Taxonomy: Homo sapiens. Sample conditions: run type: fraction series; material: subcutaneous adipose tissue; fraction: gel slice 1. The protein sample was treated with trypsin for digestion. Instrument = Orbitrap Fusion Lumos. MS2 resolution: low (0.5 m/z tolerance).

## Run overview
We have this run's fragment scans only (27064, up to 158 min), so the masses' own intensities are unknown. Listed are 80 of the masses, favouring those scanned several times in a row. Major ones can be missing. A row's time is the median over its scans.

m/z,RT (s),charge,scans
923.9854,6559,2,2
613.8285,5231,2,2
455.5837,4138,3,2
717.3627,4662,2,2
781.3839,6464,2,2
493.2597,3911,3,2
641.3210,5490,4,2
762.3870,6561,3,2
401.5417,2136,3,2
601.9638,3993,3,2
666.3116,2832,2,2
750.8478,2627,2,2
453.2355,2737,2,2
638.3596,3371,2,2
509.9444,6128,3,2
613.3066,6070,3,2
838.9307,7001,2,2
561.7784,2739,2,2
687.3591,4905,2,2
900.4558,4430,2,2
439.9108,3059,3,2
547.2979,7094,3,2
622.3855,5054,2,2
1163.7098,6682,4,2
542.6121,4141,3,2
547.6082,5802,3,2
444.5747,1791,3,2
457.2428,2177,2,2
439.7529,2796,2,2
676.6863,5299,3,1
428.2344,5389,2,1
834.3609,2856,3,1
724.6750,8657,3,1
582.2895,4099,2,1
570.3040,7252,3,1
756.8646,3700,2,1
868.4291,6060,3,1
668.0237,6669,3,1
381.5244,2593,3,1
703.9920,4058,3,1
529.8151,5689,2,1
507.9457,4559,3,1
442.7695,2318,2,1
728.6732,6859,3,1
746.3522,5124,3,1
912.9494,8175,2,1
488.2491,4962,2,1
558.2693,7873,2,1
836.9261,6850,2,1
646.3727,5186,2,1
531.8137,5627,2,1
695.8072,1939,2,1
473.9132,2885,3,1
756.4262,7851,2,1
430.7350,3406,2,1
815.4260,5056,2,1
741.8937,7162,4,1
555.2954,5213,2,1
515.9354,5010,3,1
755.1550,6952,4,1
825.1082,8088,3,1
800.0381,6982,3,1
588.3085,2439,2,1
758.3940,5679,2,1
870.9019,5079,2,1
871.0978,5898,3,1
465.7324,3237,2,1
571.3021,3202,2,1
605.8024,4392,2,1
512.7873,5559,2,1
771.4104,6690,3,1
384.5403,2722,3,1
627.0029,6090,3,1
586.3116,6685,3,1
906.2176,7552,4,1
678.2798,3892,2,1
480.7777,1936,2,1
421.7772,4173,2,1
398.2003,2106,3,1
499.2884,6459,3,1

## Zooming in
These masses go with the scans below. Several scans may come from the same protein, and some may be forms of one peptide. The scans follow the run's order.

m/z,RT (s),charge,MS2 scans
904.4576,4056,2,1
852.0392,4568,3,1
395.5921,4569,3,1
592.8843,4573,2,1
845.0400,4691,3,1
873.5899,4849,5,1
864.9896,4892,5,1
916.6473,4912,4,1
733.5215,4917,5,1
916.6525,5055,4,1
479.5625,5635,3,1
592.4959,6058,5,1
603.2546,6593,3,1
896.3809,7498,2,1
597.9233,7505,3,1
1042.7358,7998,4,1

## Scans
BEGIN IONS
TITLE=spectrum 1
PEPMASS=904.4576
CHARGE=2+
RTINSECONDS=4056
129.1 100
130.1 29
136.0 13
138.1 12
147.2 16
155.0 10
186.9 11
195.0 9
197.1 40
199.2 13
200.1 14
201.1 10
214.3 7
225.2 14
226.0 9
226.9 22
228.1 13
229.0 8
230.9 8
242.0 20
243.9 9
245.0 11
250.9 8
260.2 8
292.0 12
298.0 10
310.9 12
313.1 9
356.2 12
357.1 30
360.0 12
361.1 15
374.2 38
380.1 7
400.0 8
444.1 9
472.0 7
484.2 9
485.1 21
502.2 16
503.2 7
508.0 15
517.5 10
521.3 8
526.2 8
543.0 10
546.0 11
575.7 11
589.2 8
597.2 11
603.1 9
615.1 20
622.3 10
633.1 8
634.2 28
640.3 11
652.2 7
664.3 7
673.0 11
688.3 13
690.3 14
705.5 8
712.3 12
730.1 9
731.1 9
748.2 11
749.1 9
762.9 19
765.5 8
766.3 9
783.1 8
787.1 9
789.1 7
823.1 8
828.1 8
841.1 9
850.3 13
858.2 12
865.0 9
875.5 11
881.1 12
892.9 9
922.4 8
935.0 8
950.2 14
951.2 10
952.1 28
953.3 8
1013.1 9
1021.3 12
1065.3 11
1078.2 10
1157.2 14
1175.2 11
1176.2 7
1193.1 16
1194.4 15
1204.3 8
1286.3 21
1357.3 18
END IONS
What it could be:
#1 KLADDEDYKDIQNLK, probability 99%
From: Spectrin alpha chain, erythrocytic 1 (SPTA1, P02549)
Marked peaks: y1 = 147.2, y2 = 260.2, y3 = 374.2, y4 = 502.2, y6 = 730.1, y7 = 858.2, y8 = 1021.3, y10^2 = 633.1, y12^2 = 748.2, b2 = 242.0, b3 = 313.1, b5 = 543.0, b7 = 787.1, b8 = 950.2, b9 = 1078.2, y1-18 = 129.1, y3-18 = 356.2, y3-17 = 357.1, y4-18 = 484.2, b2-17 = 225.2, b5-17 = 526.2, a2 = 214.3, a4 = 400.0, y5-18 or b10^2 = 597.2, imm(Y) = 136.0, y4 isotope = 503.2, b8 isotope = 951.2

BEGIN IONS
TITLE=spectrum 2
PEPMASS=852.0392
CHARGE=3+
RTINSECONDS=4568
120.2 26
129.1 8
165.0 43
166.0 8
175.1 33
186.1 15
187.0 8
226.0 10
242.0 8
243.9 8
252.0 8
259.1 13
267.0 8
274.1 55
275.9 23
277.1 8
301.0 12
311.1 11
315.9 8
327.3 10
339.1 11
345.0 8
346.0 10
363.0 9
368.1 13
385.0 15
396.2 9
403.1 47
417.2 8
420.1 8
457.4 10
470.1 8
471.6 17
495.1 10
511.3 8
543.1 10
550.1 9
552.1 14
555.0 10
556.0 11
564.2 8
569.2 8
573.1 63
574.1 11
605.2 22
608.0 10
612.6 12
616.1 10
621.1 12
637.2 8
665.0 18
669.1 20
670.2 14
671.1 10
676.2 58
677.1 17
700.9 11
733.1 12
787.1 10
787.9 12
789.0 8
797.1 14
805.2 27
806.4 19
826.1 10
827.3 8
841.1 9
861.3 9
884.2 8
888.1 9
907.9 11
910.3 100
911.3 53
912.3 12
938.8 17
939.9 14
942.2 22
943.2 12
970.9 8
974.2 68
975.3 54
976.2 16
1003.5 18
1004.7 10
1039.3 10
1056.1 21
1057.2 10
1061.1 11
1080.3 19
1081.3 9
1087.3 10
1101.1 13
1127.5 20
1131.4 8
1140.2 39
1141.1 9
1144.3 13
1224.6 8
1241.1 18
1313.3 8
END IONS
What it could be:
#1 FQSADETGQDLVNANHEASDEVR, carrying a sodium ion in place of a proton (+21.982 Da) at an undetermined site, probability 90%
From: Spectrin alpha chain, erythrocytic 1 (SPTA1, P02549)
Marked peaks: y1 = 175.1, y2 = 274.1, y3 = 403.1, y5 = 605.2, y6 = 676.2, y7 = 805.2, y8 = 942.2, y9 = 1056.1, y10 = 1127.5, y10^2 = 564.2, y11^2 = 621.1, y16^2 = 888.1, y17^2 = 938.8, y18^2 = 1003.5, y19^2 = 1061.1, y21^2 = 1140.2, b2 = 275.9, b3 = 363.0, b10 = 1101.1, b12 = 1313.3, y3-18 = 385.0, y9-17 = 1039.3, b3-18 = 345.0, b3-17 = 346.0, b4-17 = 417.2, y6 isotope = 677.1, y8 isotope = 943.2, y9 isotope = 1057.2

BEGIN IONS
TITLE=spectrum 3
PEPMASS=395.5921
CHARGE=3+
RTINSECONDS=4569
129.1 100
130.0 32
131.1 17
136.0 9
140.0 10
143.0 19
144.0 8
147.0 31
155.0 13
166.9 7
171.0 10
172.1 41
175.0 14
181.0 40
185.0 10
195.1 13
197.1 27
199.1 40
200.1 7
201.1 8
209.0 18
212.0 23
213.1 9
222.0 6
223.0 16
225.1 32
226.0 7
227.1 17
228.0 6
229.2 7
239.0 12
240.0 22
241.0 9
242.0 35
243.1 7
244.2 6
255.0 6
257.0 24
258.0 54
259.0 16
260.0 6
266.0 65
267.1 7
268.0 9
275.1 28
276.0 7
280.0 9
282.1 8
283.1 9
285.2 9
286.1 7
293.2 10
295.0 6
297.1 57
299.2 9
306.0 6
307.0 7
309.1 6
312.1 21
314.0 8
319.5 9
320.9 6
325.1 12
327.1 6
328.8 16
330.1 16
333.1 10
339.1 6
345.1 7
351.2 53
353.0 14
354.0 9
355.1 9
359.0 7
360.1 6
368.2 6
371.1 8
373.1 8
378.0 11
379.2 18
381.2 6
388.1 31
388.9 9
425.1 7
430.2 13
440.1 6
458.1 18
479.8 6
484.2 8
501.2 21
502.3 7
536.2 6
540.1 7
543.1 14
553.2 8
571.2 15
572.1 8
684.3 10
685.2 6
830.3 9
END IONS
What it could be:
#1 LLKESLLLQK, probability 99%
From: Spectrin alpha chain, erythrocytic 1 (SPTA1, P02549)
Marked peaks: y1 = 147.0, y2 = 275.1, y3 = 388.1, y4 = 501.2, y6^2 = 351.2, y7 = 830.3, y8^2 = 479.8, y9^2 = 536.2, b2 = 227.1, b3 = 355.1, b5 = 571.2, b6 = 684.3, y1-18 = 129.1, y2-18 = 257.0, y2-17 = 258.0, y3-17 = 371.1, b2-18 = 209.0, b5-18 = 553.2, a2 = 199.1, a3 = 327.1, y3 isotope = 388.9, y4 isotope = 502.3, b6 isotope = 685.2

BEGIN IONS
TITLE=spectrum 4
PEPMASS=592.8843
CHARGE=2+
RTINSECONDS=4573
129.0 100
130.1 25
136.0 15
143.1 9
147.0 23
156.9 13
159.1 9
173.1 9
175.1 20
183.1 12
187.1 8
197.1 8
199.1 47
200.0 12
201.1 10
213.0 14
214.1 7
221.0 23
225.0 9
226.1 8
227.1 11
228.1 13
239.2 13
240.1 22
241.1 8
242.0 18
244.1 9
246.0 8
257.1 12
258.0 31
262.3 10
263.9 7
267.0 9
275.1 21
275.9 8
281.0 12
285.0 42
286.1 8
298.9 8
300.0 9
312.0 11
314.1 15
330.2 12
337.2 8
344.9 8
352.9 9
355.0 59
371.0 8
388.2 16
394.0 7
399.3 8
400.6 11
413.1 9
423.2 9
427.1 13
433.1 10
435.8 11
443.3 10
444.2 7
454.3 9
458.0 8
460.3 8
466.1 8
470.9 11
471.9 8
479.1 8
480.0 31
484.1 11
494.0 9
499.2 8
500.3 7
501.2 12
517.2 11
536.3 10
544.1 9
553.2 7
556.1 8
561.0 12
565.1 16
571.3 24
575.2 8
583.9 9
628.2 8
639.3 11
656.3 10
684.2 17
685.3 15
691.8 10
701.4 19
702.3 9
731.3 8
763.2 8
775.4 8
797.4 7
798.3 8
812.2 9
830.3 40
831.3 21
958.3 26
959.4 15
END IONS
The same neutral mass as scan 3, at another charge and at about the same time. The peaks in common include that scan's b3, b5, y1, y2, y3, y4, y7 and y8^2.
What it could be:
#1 LLKESLLLQK, probability 99%
From: Spectrin alpha chain, erythrocytic 1 (SPTA1, P02549)
Marked peaks: y1 = 147.0, y2 = 275.1, y3 = 388.2, y4 = 501.2, y6 = 701.4, y7 = 830.3, y8^2 = 480.0, b2 = 227.1, b3 = 355.0, b4 = 484.1, b5 = 571.3, b7 = 797.4, y1-18 = 129.0, y2-18 = 257.1, b3-18 = 337.2, b4-18 = 466.1, b5-18 = 553.2, a2 = 199.1, p-18^2 = 583.9, y6 isotope = 702.3, y7 isotope = 831.3

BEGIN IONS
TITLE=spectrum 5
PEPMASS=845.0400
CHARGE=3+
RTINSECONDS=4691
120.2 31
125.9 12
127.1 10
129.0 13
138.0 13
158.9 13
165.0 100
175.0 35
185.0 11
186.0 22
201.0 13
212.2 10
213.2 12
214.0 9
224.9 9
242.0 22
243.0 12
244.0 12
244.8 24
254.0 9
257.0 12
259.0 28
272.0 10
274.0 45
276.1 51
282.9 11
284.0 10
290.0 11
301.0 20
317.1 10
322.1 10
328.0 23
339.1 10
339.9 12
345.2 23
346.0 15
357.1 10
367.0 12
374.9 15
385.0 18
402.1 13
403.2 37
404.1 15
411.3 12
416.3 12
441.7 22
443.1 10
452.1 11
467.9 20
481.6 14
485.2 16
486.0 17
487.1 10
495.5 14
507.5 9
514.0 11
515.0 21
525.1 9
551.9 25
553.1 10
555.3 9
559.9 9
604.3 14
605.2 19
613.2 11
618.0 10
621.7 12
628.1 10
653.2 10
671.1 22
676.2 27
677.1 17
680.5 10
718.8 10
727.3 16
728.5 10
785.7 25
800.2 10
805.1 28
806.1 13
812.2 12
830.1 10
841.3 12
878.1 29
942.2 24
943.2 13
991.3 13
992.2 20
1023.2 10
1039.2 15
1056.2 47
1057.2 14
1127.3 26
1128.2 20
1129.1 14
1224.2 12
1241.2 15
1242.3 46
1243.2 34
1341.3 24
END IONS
What it could be:
#1 FQSADETGQDLVNAN[Deamidated]HEASDEVR, probability 45%
#2 FQSADETGQDLVN[Deamidated]ANHEASDEVR, probability 45%
From: Spectrin alpha chain, erythrocytic 1 (SPTA1, P02549)
Marked peaks under the best match: y1 = 175.0, y2 = 274.0, y3 = 403.2, y5 = 605.2, y6 = 676.2, y7 = 805.1, y8 = 942.2, y11 = 1242.3, y11^2 = 621.7, y12^2 = 671.1, y16^2 = 878.1, b2 = 276.1, b2-17 = 259.0, imm(F) = 120.2, y7 isotope = 806.1, y8 isotope = 943.2, y11 isotope = 1243.2

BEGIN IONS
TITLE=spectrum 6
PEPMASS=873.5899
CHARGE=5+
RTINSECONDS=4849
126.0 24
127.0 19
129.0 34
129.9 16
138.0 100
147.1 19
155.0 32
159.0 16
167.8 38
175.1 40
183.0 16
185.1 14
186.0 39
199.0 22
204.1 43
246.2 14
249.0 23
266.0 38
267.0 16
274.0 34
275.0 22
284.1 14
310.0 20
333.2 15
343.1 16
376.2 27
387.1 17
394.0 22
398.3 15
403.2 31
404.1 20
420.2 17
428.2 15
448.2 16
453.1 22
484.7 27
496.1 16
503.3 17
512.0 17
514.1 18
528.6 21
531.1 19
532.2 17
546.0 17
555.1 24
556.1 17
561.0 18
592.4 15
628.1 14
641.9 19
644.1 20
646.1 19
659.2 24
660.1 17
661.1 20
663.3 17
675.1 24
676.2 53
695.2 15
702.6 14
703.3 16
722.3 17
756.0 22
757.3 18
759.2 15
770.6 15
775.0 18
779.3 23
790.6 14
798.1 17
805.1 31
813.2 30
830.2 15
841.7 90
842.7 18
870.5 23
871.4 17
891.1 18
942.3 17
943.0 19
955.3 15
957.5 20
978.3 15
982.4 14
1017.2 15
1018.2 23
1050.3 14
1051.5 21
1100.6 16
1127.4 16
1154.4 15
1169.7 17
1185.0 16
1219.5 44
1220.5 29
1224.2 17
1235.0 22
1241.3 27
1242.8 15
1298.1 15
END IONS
Compared with scan 2, the neutral mass is about 1809.82 Da heavier. Shared peaks include scan 2's y1, y2, y3, y6, y7, y8 and y10.
What it could be:
#1 HQQHK[Carbamyl]HEIDSYDDRFQSADETGQDLVNANHEASDEVR, probability 80%
From: Spectrin alpha chain, erythrocytic 1 (SPTA1, P02549), if the peptide is right
Marked peaks: y1 = 175.1, y2 = 274.0, y3 = 403.2, y6 = 676.2, y7 = 805.1, y8 = 942.3, y10 = 1127.4, y11 = 1241.3, b3 = 394.0, b4 = 531.1, b6^2 = 420.2, b7^2 = 484.7, y6-17 = 659.2, b2-17 = 249.0, b4-17 = 514.1, b2 or b4^2 = 266.0

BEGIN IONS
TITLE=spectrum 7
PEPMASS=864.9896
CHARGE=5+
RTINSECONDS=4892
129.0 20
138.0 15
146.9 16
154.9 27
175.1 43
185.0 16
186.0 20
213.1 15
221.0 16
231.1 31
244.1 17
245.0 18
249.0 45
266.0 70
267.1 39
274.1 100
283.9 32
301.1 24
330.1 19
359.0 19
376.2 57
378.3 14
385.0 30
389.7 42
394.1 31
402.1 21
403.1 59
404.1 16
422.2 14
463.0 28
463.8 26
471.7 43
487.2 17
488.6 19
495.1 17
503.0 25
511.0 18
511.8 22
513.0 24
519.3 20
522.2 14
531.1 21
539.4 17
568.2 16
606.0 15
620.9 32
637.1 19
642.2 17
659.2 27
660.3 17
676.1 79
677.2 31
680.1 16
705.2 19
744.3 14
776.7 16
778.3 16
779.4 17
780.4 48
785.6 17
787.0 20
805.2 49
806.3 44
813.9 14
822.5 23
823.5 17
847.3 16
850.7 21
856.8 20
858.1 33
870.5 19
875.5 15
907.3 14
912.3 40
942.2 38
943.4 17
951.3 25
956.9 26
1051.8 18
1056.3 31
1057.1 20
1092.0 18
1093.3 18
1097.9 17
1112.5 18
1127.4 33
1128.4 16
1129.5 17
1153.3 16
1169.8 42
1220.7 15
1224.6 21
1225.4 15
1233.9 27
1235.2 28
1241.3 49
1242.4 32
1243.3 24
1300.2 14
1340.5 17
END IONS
Relative to scan 2, this peptide measures about 1766.82 Da heavier. The peaks in common include scan 2's y1, y2, y3, y6, y7, y8, y9 and y10.
What it could be:
#1 HQQHKHEIDSYDDRFQSADETGQDLVNANHEASDEVR, probability 99%
From: Spectrin alpha chain, erythrocytic 1 (SPTA1, P02549)
Marked peaks: y1 = 175.1, y2 = 274.1, y3 = 403.1, y6 = 676.1, y7 = 805.2, y8 = 942.2, y8^2 = 471.7, y9 = 1056.3, y10 = 1127.4, y11 = 1241.3, y12 = 1340.5, b2 = 266.0, b3 = 394.1, b4 = 531.1, b5 = 659.2, b5^2 = 330.1, b19^2 = 1169.8, b20^2 = 1233.9, b5-17 = 642.2, b6-18 = 778.3, b7-18 = 907.3, y3 isotope = 404.1, y6 isotope = 677.2, y8 isotope = 943.4, y9 isotope = 1057.1, y10 isotope = 1128.4, y11 isotope = 1242.4

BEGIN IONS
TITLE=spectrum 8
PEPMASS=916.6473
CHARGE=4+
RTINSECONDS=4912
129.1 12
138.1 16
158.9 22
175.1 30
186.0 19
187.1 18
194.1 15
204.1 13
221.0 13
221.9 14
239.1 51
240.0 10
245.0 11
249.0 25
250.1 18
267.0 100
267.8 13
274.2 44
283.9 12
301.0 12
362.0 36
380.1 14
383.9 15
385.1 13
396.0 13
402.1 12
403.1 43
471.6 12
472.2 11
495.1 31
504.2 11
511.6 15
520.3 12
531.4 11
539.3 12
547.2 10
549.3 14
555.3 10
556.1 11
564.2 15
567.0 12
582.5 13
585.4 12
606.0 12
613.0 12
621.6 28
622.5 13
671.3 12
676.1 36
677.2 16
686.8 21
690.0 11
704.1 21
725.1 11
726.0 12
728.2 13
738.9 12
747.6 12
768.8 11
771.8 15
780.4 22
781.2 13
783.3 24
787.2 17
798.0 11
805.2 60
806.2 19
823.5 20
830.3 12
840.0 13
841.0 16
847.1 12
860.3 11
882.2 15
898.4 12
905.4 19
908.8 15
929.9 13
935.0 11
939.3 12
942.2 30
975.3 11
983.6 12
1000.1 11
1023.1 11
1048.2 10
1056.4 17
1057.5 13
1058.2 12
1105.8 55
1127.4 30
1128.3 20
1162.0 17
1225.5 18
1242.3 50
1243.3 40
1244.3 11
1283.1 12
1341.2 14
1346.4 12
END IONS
Against scan 7, the neutral mass is about 657.35 Da lighter. The peaks in common include scan 7's y1, y2, y3, y6, y7 and y8.
What it could be:
#1 HEIDSYDDRFQSADETGQDLVNAN[Deamidated]HEASDEVR, probability 50%
#2 HEIDSYDDRFQSADETGQDLVN[Deamidated]ANHEASDEVR, probability 45%
From: Spectrin alpha chain, erythrocytic 1 (SPTA1, P02549)
Marked peaks under the best match: y1 = 175.1, y2 = 274.2, y3 = 403.1, y6 = 676.1, y7 = 805.2, y8 = 942.2, y11 = 1242.3, y12^2 = 671.3, b2 = 267.0, b3 = 380.1, b4 = 495.1, b7 = 860.3, b8 = 975.3, b19^2 = 1105.8, b20^2 = 1162.0, y7-18 = 787.2, b2-18 = 249.0, b3-18 = 362.0, a2 = 239.1, y6 isotope = 677.2, y7 isotope = 806.2, y11 isotope = 1243.3

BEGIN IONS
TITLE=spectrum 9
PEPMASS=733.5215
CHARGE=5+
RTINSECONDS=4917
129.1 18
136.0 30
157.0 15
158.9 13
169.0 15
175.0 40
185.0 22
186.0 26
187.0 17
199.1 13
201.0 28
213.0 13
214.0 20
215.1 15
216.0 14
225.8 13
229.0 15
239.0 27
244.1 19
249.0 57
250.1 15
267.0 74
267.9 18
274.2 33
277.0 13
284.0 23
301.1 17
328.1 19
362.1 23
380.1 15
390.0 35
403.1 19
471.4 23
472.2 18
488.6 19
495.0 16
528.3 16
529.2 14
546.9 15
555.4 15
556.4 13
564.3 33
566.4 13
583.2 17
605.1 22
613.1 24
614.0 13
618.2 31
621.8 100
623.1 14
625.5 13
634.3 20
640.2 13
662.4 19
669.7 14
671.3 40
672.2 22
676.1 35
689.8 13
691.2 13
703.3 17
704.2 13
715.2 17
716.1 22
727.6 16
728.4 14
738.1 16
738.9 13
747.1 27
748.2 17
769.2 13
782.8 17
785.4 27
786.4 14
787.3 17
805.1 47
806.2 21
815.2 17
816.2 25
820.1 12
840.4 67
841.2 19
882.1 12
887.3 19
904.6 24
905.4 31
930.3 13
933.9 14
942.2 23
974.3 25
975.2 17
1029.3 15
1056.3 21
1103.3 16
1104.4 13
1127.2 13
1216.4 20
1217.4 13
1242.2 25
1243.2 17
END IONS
Relative to scan 7, the neutral mass is about 657.34 Da lighter. Recurring here: scan 7's y1, y2, y3, y6, y7, y8 and y9. Moved by the same mass, divided by the ion's charge: that scan's b20^2 to 905.4 (b15^2 here).
What it could be:
#1 HEIDSYDDRFQSADETGQDLVN[Deamidated]ANHEASDEVR, probability 90%
#2 HEIDSYDDRFQSADETGQDLVNAN[Deamidated]HEASDEVR, probability 5%
From: Spectrin alpha chain, erythrocytic 1 (SPTA1, P02549)
Marked peaks under the best match: y1 = 175.0, y2 = 274.2, y3 = 403.1, y5 = 605.1, y6 = 676.1, y7 = 805.1, y8 = 942.2, y9 = 1056.3, y11 = 1242.2, y11^2 = 621.8, y12^2 = 671.3, b2 = 267.0, b3 = 380.1, b4 = 495.0, b13^2 = 782.8, b14^2 = 840.4, b15^2 = 905.4, y1-18 = 157.0, b2-18 = 249.0, b3-18 = 362.1, y10^2 or b5-18 = 564.3, y10 or y30-18^3 = 1127.2, imm(Y) = 136.0, y7 isotope = 806.2, y11 isotope = 1243.2

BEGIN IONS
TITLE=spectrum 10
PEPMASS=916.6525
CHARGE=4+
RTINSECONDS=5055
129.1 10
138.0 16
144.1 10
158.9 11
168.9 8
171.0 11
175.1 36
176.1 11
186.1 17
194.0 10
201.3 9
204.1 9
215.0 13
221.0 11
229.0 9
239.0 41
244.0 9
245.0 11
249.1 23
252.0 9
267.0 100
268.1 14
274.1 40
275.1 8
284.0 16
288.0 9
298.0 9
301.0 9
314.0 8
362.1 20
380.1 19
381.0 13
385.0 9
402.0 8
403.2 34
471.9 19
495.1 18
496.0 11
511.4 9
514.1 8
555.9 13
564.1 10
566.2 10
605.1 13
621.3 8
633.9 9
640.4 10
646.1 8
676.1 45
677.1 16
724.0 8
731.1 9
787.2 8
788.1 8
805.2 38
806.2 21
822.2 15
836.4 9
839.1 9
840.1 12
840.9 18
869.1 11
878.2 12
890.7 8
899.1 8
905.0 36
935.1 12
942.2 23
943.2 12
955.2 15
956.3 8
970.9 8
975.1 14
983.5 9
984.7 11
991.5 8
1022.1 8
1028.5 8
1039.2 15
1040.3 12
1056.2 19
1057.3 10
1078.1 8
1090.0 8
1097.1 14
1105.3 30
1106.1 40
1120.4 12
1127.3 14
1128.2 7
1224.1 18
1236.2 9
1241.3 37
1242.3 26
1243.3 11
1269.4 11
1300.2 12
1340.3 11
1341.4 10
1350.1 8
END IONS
What it could be:
#1 HEIDSYDDRFQSADETGQDLVNANHEASDEVR via the M+1 peak, probability 85%
From: Spectrin alpha chain, erythrocytic 1 (SPTA1, P02549)
Marked peaks: y1 = 175.1, y2 = 274.1, y3 = 403.2, y5 = 605.1, y6 = 676.1, y7 = 805.2, y8 = 942.2, y9 = 1056.2, y10 = 1127.3, y11 = 1241.3, y11^2 = 621.3, y12 = 1340.3, b2 = 267.0, b3 = 380.1, b4 = 495.1, b9^2 = 566.2, b15^2 = 905.0, b19^2 = 1105.3, y7-18 = 787.2, b2-18 = 249.1, b3-18 = 362.1, a2 = 239.0, b5-18 or y10^2 = 564.1, y6 isotope = 677.1, y7 isotope = 806.2, y8 isotope = 943.2, y9 isotope = 1057.3, y10 isotope = 1128.2, y11 isotope = 1242.3, y12 isotope = 1341.4

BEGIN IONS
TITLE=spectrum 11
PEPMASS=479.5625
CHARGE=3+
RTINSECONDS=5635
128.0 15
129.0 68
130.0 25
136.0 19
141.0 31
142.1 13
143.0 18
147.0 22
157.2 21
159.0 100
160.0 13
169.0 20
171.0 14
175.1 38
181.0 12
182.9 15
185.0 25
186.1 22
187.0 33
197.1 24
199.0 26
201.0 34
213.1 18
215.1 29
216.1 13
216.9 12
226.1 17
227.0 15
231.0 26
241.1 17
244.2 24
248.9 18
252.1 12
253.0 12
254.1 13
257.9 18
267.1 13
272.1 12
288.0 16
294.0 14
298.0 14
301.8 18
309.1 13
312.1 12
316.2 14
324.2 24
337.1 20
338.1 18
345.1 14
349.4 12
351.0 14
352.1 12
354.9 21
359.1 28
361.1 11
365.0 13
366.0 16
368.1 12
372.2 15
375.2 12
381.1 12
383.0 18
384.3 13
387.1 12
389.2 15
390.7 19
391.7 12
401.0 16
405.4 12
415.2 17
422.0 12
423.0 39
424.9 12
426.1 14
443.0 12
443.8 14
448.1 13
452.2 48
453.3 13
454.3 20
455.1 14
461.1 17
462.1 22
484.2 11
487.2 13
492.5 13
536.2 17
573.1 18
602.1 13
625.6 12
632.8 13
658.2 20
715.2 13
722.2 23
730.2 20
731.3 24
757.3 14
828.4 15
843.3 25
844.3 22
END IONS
What it could be:
#1 DADDLGKWIM[Oxidation]EK, probability 99%
From: Spectrin alpha chain, erythrocytic 1 (SPTA1, P02549)
Marked peaks: y1 = 147.0, y3 = 423.0, y4 = 536.2, y5 = 722.2, y7^2 = 454.3, b2 = 187.0, b7 = 715.2, y1-18 = 129.0, imm(W) = 159.0

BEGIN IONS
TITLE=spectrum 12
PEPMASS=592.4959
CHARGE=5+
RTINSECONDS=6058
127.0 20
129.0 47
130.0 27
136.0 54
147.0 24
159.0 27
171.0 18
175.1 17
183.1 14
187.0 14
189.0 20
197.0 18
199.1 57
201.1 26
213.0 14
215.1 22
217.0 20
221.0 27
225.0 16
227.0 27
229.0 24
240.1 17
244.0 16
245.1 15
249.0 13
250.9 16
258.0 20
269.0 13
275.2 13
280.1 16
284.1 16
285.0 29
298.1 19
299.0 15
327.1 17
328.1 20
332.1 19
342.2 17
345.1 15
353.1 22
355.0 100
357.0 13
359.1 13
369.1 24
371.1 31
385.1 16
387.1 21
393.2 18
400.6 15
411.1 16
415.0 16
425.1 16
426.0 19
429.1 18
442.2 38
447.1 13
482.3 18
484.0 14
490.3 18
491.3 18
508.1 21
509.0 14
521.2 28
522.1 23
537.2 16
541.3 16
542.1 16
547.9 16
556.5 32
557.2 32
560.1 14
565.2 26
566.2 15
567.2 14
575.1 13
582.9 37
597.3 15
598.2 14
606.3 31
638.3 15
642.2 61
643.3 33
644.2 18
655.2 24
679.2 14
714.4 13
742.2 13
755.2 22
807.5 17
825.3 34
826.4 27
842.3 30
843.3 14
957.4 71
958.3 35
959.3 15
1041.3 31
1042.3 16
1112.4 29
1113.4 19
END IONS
What it could be:
#1 EKEPVLTSEDYGK[Carbamyl]DLVASEGLFHSHK, probability 40%
From: Spectrin alpha chain, erythrocytic 1 (SPTA1, P02549), if the peptide is right
Marked peaks: y1 = 147.0, y2 = 284.1, y3 = 371.1, y4 = 508.1, y5 = 655.2, y7 = 825.3, y9 = 1041.3, y10 = 1112.4, y11^2 = 606.3, b2 = 258.0, b3 = 387.1, b4 = 484.0, y1-18 = 129.0, b6-17 = 679.2, y15^3 or y10^2 = 556.5, b5-18 or b10^2 = 565.2, imm(Y) = 136.0, y9 isotope = 1042.3, y10 isotope = 1113.4

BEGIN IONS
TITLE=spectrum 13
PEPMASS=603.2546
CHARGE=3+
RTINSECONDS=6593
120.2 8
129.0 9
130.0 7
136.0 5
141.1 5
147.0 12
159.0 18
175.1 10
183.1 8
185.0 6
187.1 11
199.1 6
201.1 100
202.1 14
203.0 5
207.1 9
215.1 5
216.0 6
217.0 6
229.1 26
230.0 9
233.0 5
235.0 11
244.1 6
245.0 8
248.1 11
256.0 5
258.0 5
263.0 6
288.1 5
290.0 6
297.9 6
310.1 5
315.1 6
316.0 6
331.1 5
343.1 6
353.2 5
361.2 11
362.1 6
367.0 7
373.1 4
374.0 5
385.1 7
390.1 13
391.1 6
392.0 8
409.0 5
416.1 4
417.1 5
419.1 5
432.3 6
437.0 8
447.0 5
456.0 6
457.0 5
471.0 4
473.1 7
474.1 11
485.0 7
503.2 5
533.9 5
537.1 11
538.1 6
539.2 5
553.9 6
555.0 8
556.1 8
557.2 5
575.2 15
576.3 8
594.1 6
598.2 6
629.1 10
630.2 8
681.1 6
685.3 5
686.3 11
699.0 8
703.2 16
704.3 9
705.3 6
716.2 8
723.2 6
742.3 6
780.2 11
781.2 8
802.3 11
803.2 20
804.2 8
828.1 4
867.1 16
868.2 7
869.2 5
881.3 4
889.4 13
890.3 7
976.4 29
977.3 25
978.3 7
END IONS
What it could be:
#1 FSSDFDELSGWM[Oxidation]NEK, probability 99%
From: Spectrin alpha chain, erythrocytic 1 (SPTA1, P02549)
Marked peaks: y1 = 147.0, y3 = 390.1, y4 = 537.1, y5 = 723.2, y6 = 780.2, y7 = 867.1, y11^2 = 686.3, b2 = 235.0, b4 = 437.0, b7 = 828.1, y1-18 = 129.0, y2-18 = 258.0, b4-18 = 419.1, b6-18 = 681.1, a2 = 207.1, imm(W) = 159.0, y6 isotope = 781.2, y7 isotope = 868.2

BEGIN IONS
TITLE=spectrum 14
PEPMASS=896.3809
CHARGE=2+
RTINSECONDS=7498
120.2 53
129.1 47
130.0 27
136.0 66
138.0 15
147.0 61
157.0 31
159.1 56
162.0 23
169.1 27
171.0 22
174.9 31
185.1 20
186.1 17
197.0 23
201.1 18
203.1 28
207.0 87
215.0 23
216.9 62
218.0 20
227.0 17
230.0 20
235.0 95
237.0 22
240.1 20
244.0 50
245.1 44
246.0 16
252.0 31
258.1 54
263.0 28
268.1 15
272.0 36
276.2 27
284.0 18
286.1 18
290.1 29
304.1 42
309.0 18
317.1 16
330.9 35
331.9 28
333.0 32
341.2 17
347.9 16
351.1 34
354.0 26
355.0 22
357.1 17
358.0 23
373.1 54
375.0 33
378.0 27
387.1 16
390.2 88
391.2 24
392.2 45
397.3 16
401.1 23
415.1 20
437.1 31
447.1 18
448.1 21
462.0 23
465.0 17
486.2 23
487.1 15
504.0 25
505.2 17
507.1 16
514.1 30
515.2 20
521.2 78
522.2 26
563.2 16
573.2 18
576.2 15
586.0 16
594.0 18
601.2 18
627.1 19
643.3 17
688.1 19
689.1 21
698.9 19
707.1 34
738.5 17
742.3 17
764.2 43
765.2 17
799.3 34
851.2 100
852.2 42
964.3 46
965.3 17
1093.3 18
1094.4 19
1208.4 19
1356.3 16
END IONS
Compared with scan 13, this peptide measures about 15.99 Da lighter. Shared peaks include scan 13's b2, b4, y1 and y3. Moved by the same mass: that scan's y4 to 521.2, y5 to 707.1, y6 to 764.2, y7 to 851.2.
What it could be:
#1 FSSDFDELSGWMNEK, probability 99%
From: Spectrin alpha chain, erythrocytic 1 (SPTA1, P02549)
Marked peaks: y1 = 147.0, y2 = 276.2, y3 = 390.2, y4 = 521.2, y5 = 707.1, y6 = 764.2, y7 = 851.2, y8 = 964.3, y9 = 1093.3, y10 = 1208.4, b2 = 235.0, b4 = 437.1, y4-17 = 504.0, y5-18 = 689.1, b2-18 = 216.9, b3-18 = 304.1, a2 = 207.0, imm(W) = 159.1, y3 isotope = 391.2, y4 isotope = 522.2, y6 isotope = 765.2, y7 isotope = 852.2, y8 isotope = 965.3

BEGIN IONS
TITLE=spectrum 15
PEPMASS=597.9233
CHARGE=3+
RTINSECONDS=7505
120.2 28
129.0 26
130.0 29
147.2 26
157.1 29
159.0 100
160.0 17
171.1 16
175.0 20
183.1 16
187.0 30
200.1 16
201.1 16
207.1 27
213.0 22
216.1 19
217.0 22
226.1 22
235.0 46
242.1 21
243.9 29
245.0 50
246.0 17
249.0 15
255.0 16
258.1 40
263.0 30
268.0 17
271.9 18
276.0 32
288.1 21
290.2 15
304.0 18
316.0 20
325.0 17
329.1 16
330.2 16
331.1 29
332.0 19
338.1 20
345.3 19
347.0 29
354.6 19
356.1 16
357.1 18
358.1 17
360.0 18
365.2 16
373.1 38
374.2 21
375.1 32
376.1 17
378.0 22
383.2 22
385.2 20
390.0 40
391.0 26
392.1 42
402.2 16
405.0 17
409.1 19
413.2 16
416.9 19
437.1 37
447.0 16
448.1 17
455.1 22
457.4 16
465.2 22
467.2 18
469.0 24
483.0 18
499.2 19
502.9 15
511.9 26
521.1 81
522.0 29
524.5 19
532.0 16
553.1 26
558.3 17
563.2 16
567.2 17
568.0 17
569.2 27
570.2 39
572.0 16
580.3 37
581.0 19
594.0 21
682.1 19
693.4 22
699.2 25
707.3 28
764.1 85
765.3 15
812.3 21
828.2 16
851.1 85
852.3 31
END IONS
Same neutral mass as scan 14, at another charge and at about the same time. Shared peaks include scan 14's b4, y1, y2, y3, y4, y5, y6 and y7.
What it could be:
#1 FSSDFDELSGWMNEK, probability 99%
From: Spectrin alpha chain, erythrocytic 1 (SPTA1, P02549)
Marked peaks: y1 = 147.2, y2 = 276.0, y3 = 390.0, y4 = 521.1, y5 = 707.3, y6 = 764.1, y7 = 851.1, b2 = 235.0, b4 = 437.1, b6 = 699.2, b7 = 828.2, imm(W) = 159.0, y4 isotope = 522.0, y6 isotope = 765.3, y7 isotope = 852.3

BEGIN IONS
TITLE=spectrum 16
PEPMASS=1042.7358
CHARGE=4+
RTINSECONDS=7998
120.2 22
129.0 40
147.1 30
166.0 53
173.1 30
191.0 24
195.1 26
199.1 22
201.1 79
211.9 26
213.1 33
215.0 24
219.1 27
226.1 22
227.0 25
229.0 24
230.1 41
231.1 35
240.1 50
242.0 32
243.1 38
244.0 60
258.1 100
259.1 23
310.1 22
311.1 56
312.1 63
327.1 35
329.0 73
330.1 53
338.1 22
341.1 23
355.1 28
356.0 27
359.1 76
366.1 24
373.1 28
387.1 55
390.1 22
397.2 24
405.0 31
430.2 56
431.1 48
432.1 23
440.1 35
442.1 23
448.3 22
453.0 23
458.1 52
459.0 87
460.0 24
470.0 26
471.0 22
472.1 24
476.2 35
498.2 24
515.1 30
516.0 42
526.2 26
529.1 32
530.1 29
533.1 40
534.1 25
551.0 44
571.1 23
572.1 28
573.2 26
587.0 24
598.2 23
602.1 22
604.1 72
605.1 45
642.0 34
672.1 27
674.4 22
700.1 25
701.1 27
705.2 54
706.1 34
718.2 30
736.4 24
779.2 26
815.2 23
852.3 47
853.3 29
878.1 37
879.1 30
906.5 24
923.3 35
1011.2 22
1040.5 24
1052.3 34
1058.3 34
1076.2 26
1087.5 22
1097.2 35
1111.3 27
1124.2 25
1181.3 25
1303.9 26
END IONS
What it could be:
#1 QEAFLENEDLGN[Deamidated]SLGSAEALLQKHEDFEEAFTAQEEK, probability 45%
#2 QEAFLENEDLGNSLGSAEALLQ[Deamidated]KHEDFEEAFTAQEEK, probability 30%
From: Spectrin alpha chain, erythrocytic 1 (SPTA1, P02549), if the peptide is right
Marked peaks under the best match: y1 = 147.1, y3 = 405.0, y4 = 533.1, y5 = 604.1, y6 = 705.2, y7 = 852.3, y8 = 923.3, y9 = 1052.3, y10 = 1181.3, y23^2 = 1303.9, b2 = 258.1, b3 = 329.0, b4 = 476.2, b6 = 718.2, y1-18 = 129.0, y18-18^2 = 1087.5, b4-18 = 458.1, b5-17 = 572.1, b6-18 = 700.1, b9-18 = 1058.3, a2 = 230.1, y7 isotope = 853.3

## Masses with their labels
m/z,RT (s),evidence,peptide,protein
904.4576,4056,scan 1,KLADDEDYKDIQNLK,SPTA1
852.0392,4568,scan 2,FQSADETGQDLVNANHEASDEVR with a sodium ion in place of a proton (+21.982 Da); the site is not settled,SPTA1
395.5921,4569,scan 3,LLKESLLLQK,SPTA1
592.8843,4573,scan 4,LLKESLLLQK,SPTA1
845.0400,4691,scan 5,FQSADETGQDLVNAN[Deamidated]HEASDEVR (site uncertain),SPTA1
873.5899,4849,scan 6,HQQHK[Carbamyl]HEIDSYDDRFQSADETGQDLVNANHEASDEVR (uncertain),"SPTA1, if the peptide is right"
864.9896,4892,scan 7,HQQHKHEIDSYDDRFQSADETGQDLVNANHEASDEVR,SPTA1
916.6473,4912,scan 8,HEIDSYDDRFQSADETGQDLVNAN[Deamidated]HEASDEVR (site uncertain),SPTA1
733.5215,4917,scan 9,HEIDSYDDRFQSADETGQDLVN[Deamidated]ANHEASDEVR (site uncertain),SPTA1
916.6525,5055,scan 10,HEIDSYDDRFQSADETGQDLVNANHEASDEVR via the M+1 peak,SPTA1
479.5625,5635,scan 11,DADDLGKWIM[Oxidation]EK,SPTA1
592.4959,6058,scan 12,EKEPVLTSEDYGK[Carbamyl]DLVASEGLFHSHK (only a guess),"SPTA1, if the peptide is right"
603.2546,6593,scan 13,FSSDFDELSGWM[Oxidation]NEK,SPTA1
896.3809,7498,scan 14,FSSDFDELSGWMNEK,SPTA1
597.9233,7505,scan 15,FSSDFDELSGWMNEK,SPTA1
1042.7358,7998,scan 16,QEAFLENEDLGN[Deamidated]SLGSAEALLQKHEDFEEAFTAQEEK (only a guess),"SPTA1, if the peptide is right"

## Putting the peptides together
- Scans 1, 2, 3, 4, 5, 7, 8, 9, 10, 11, 13, 14 and 15: 7 peptides of Spectrin alpha chain, erythrocytic 1 (SPTA1, P02549). These scans cover residues 61-72, 375-389, 412-448, 577-586 and 603-617 of its 2419 residues. Scans 6, 12 and 16 may belong here too.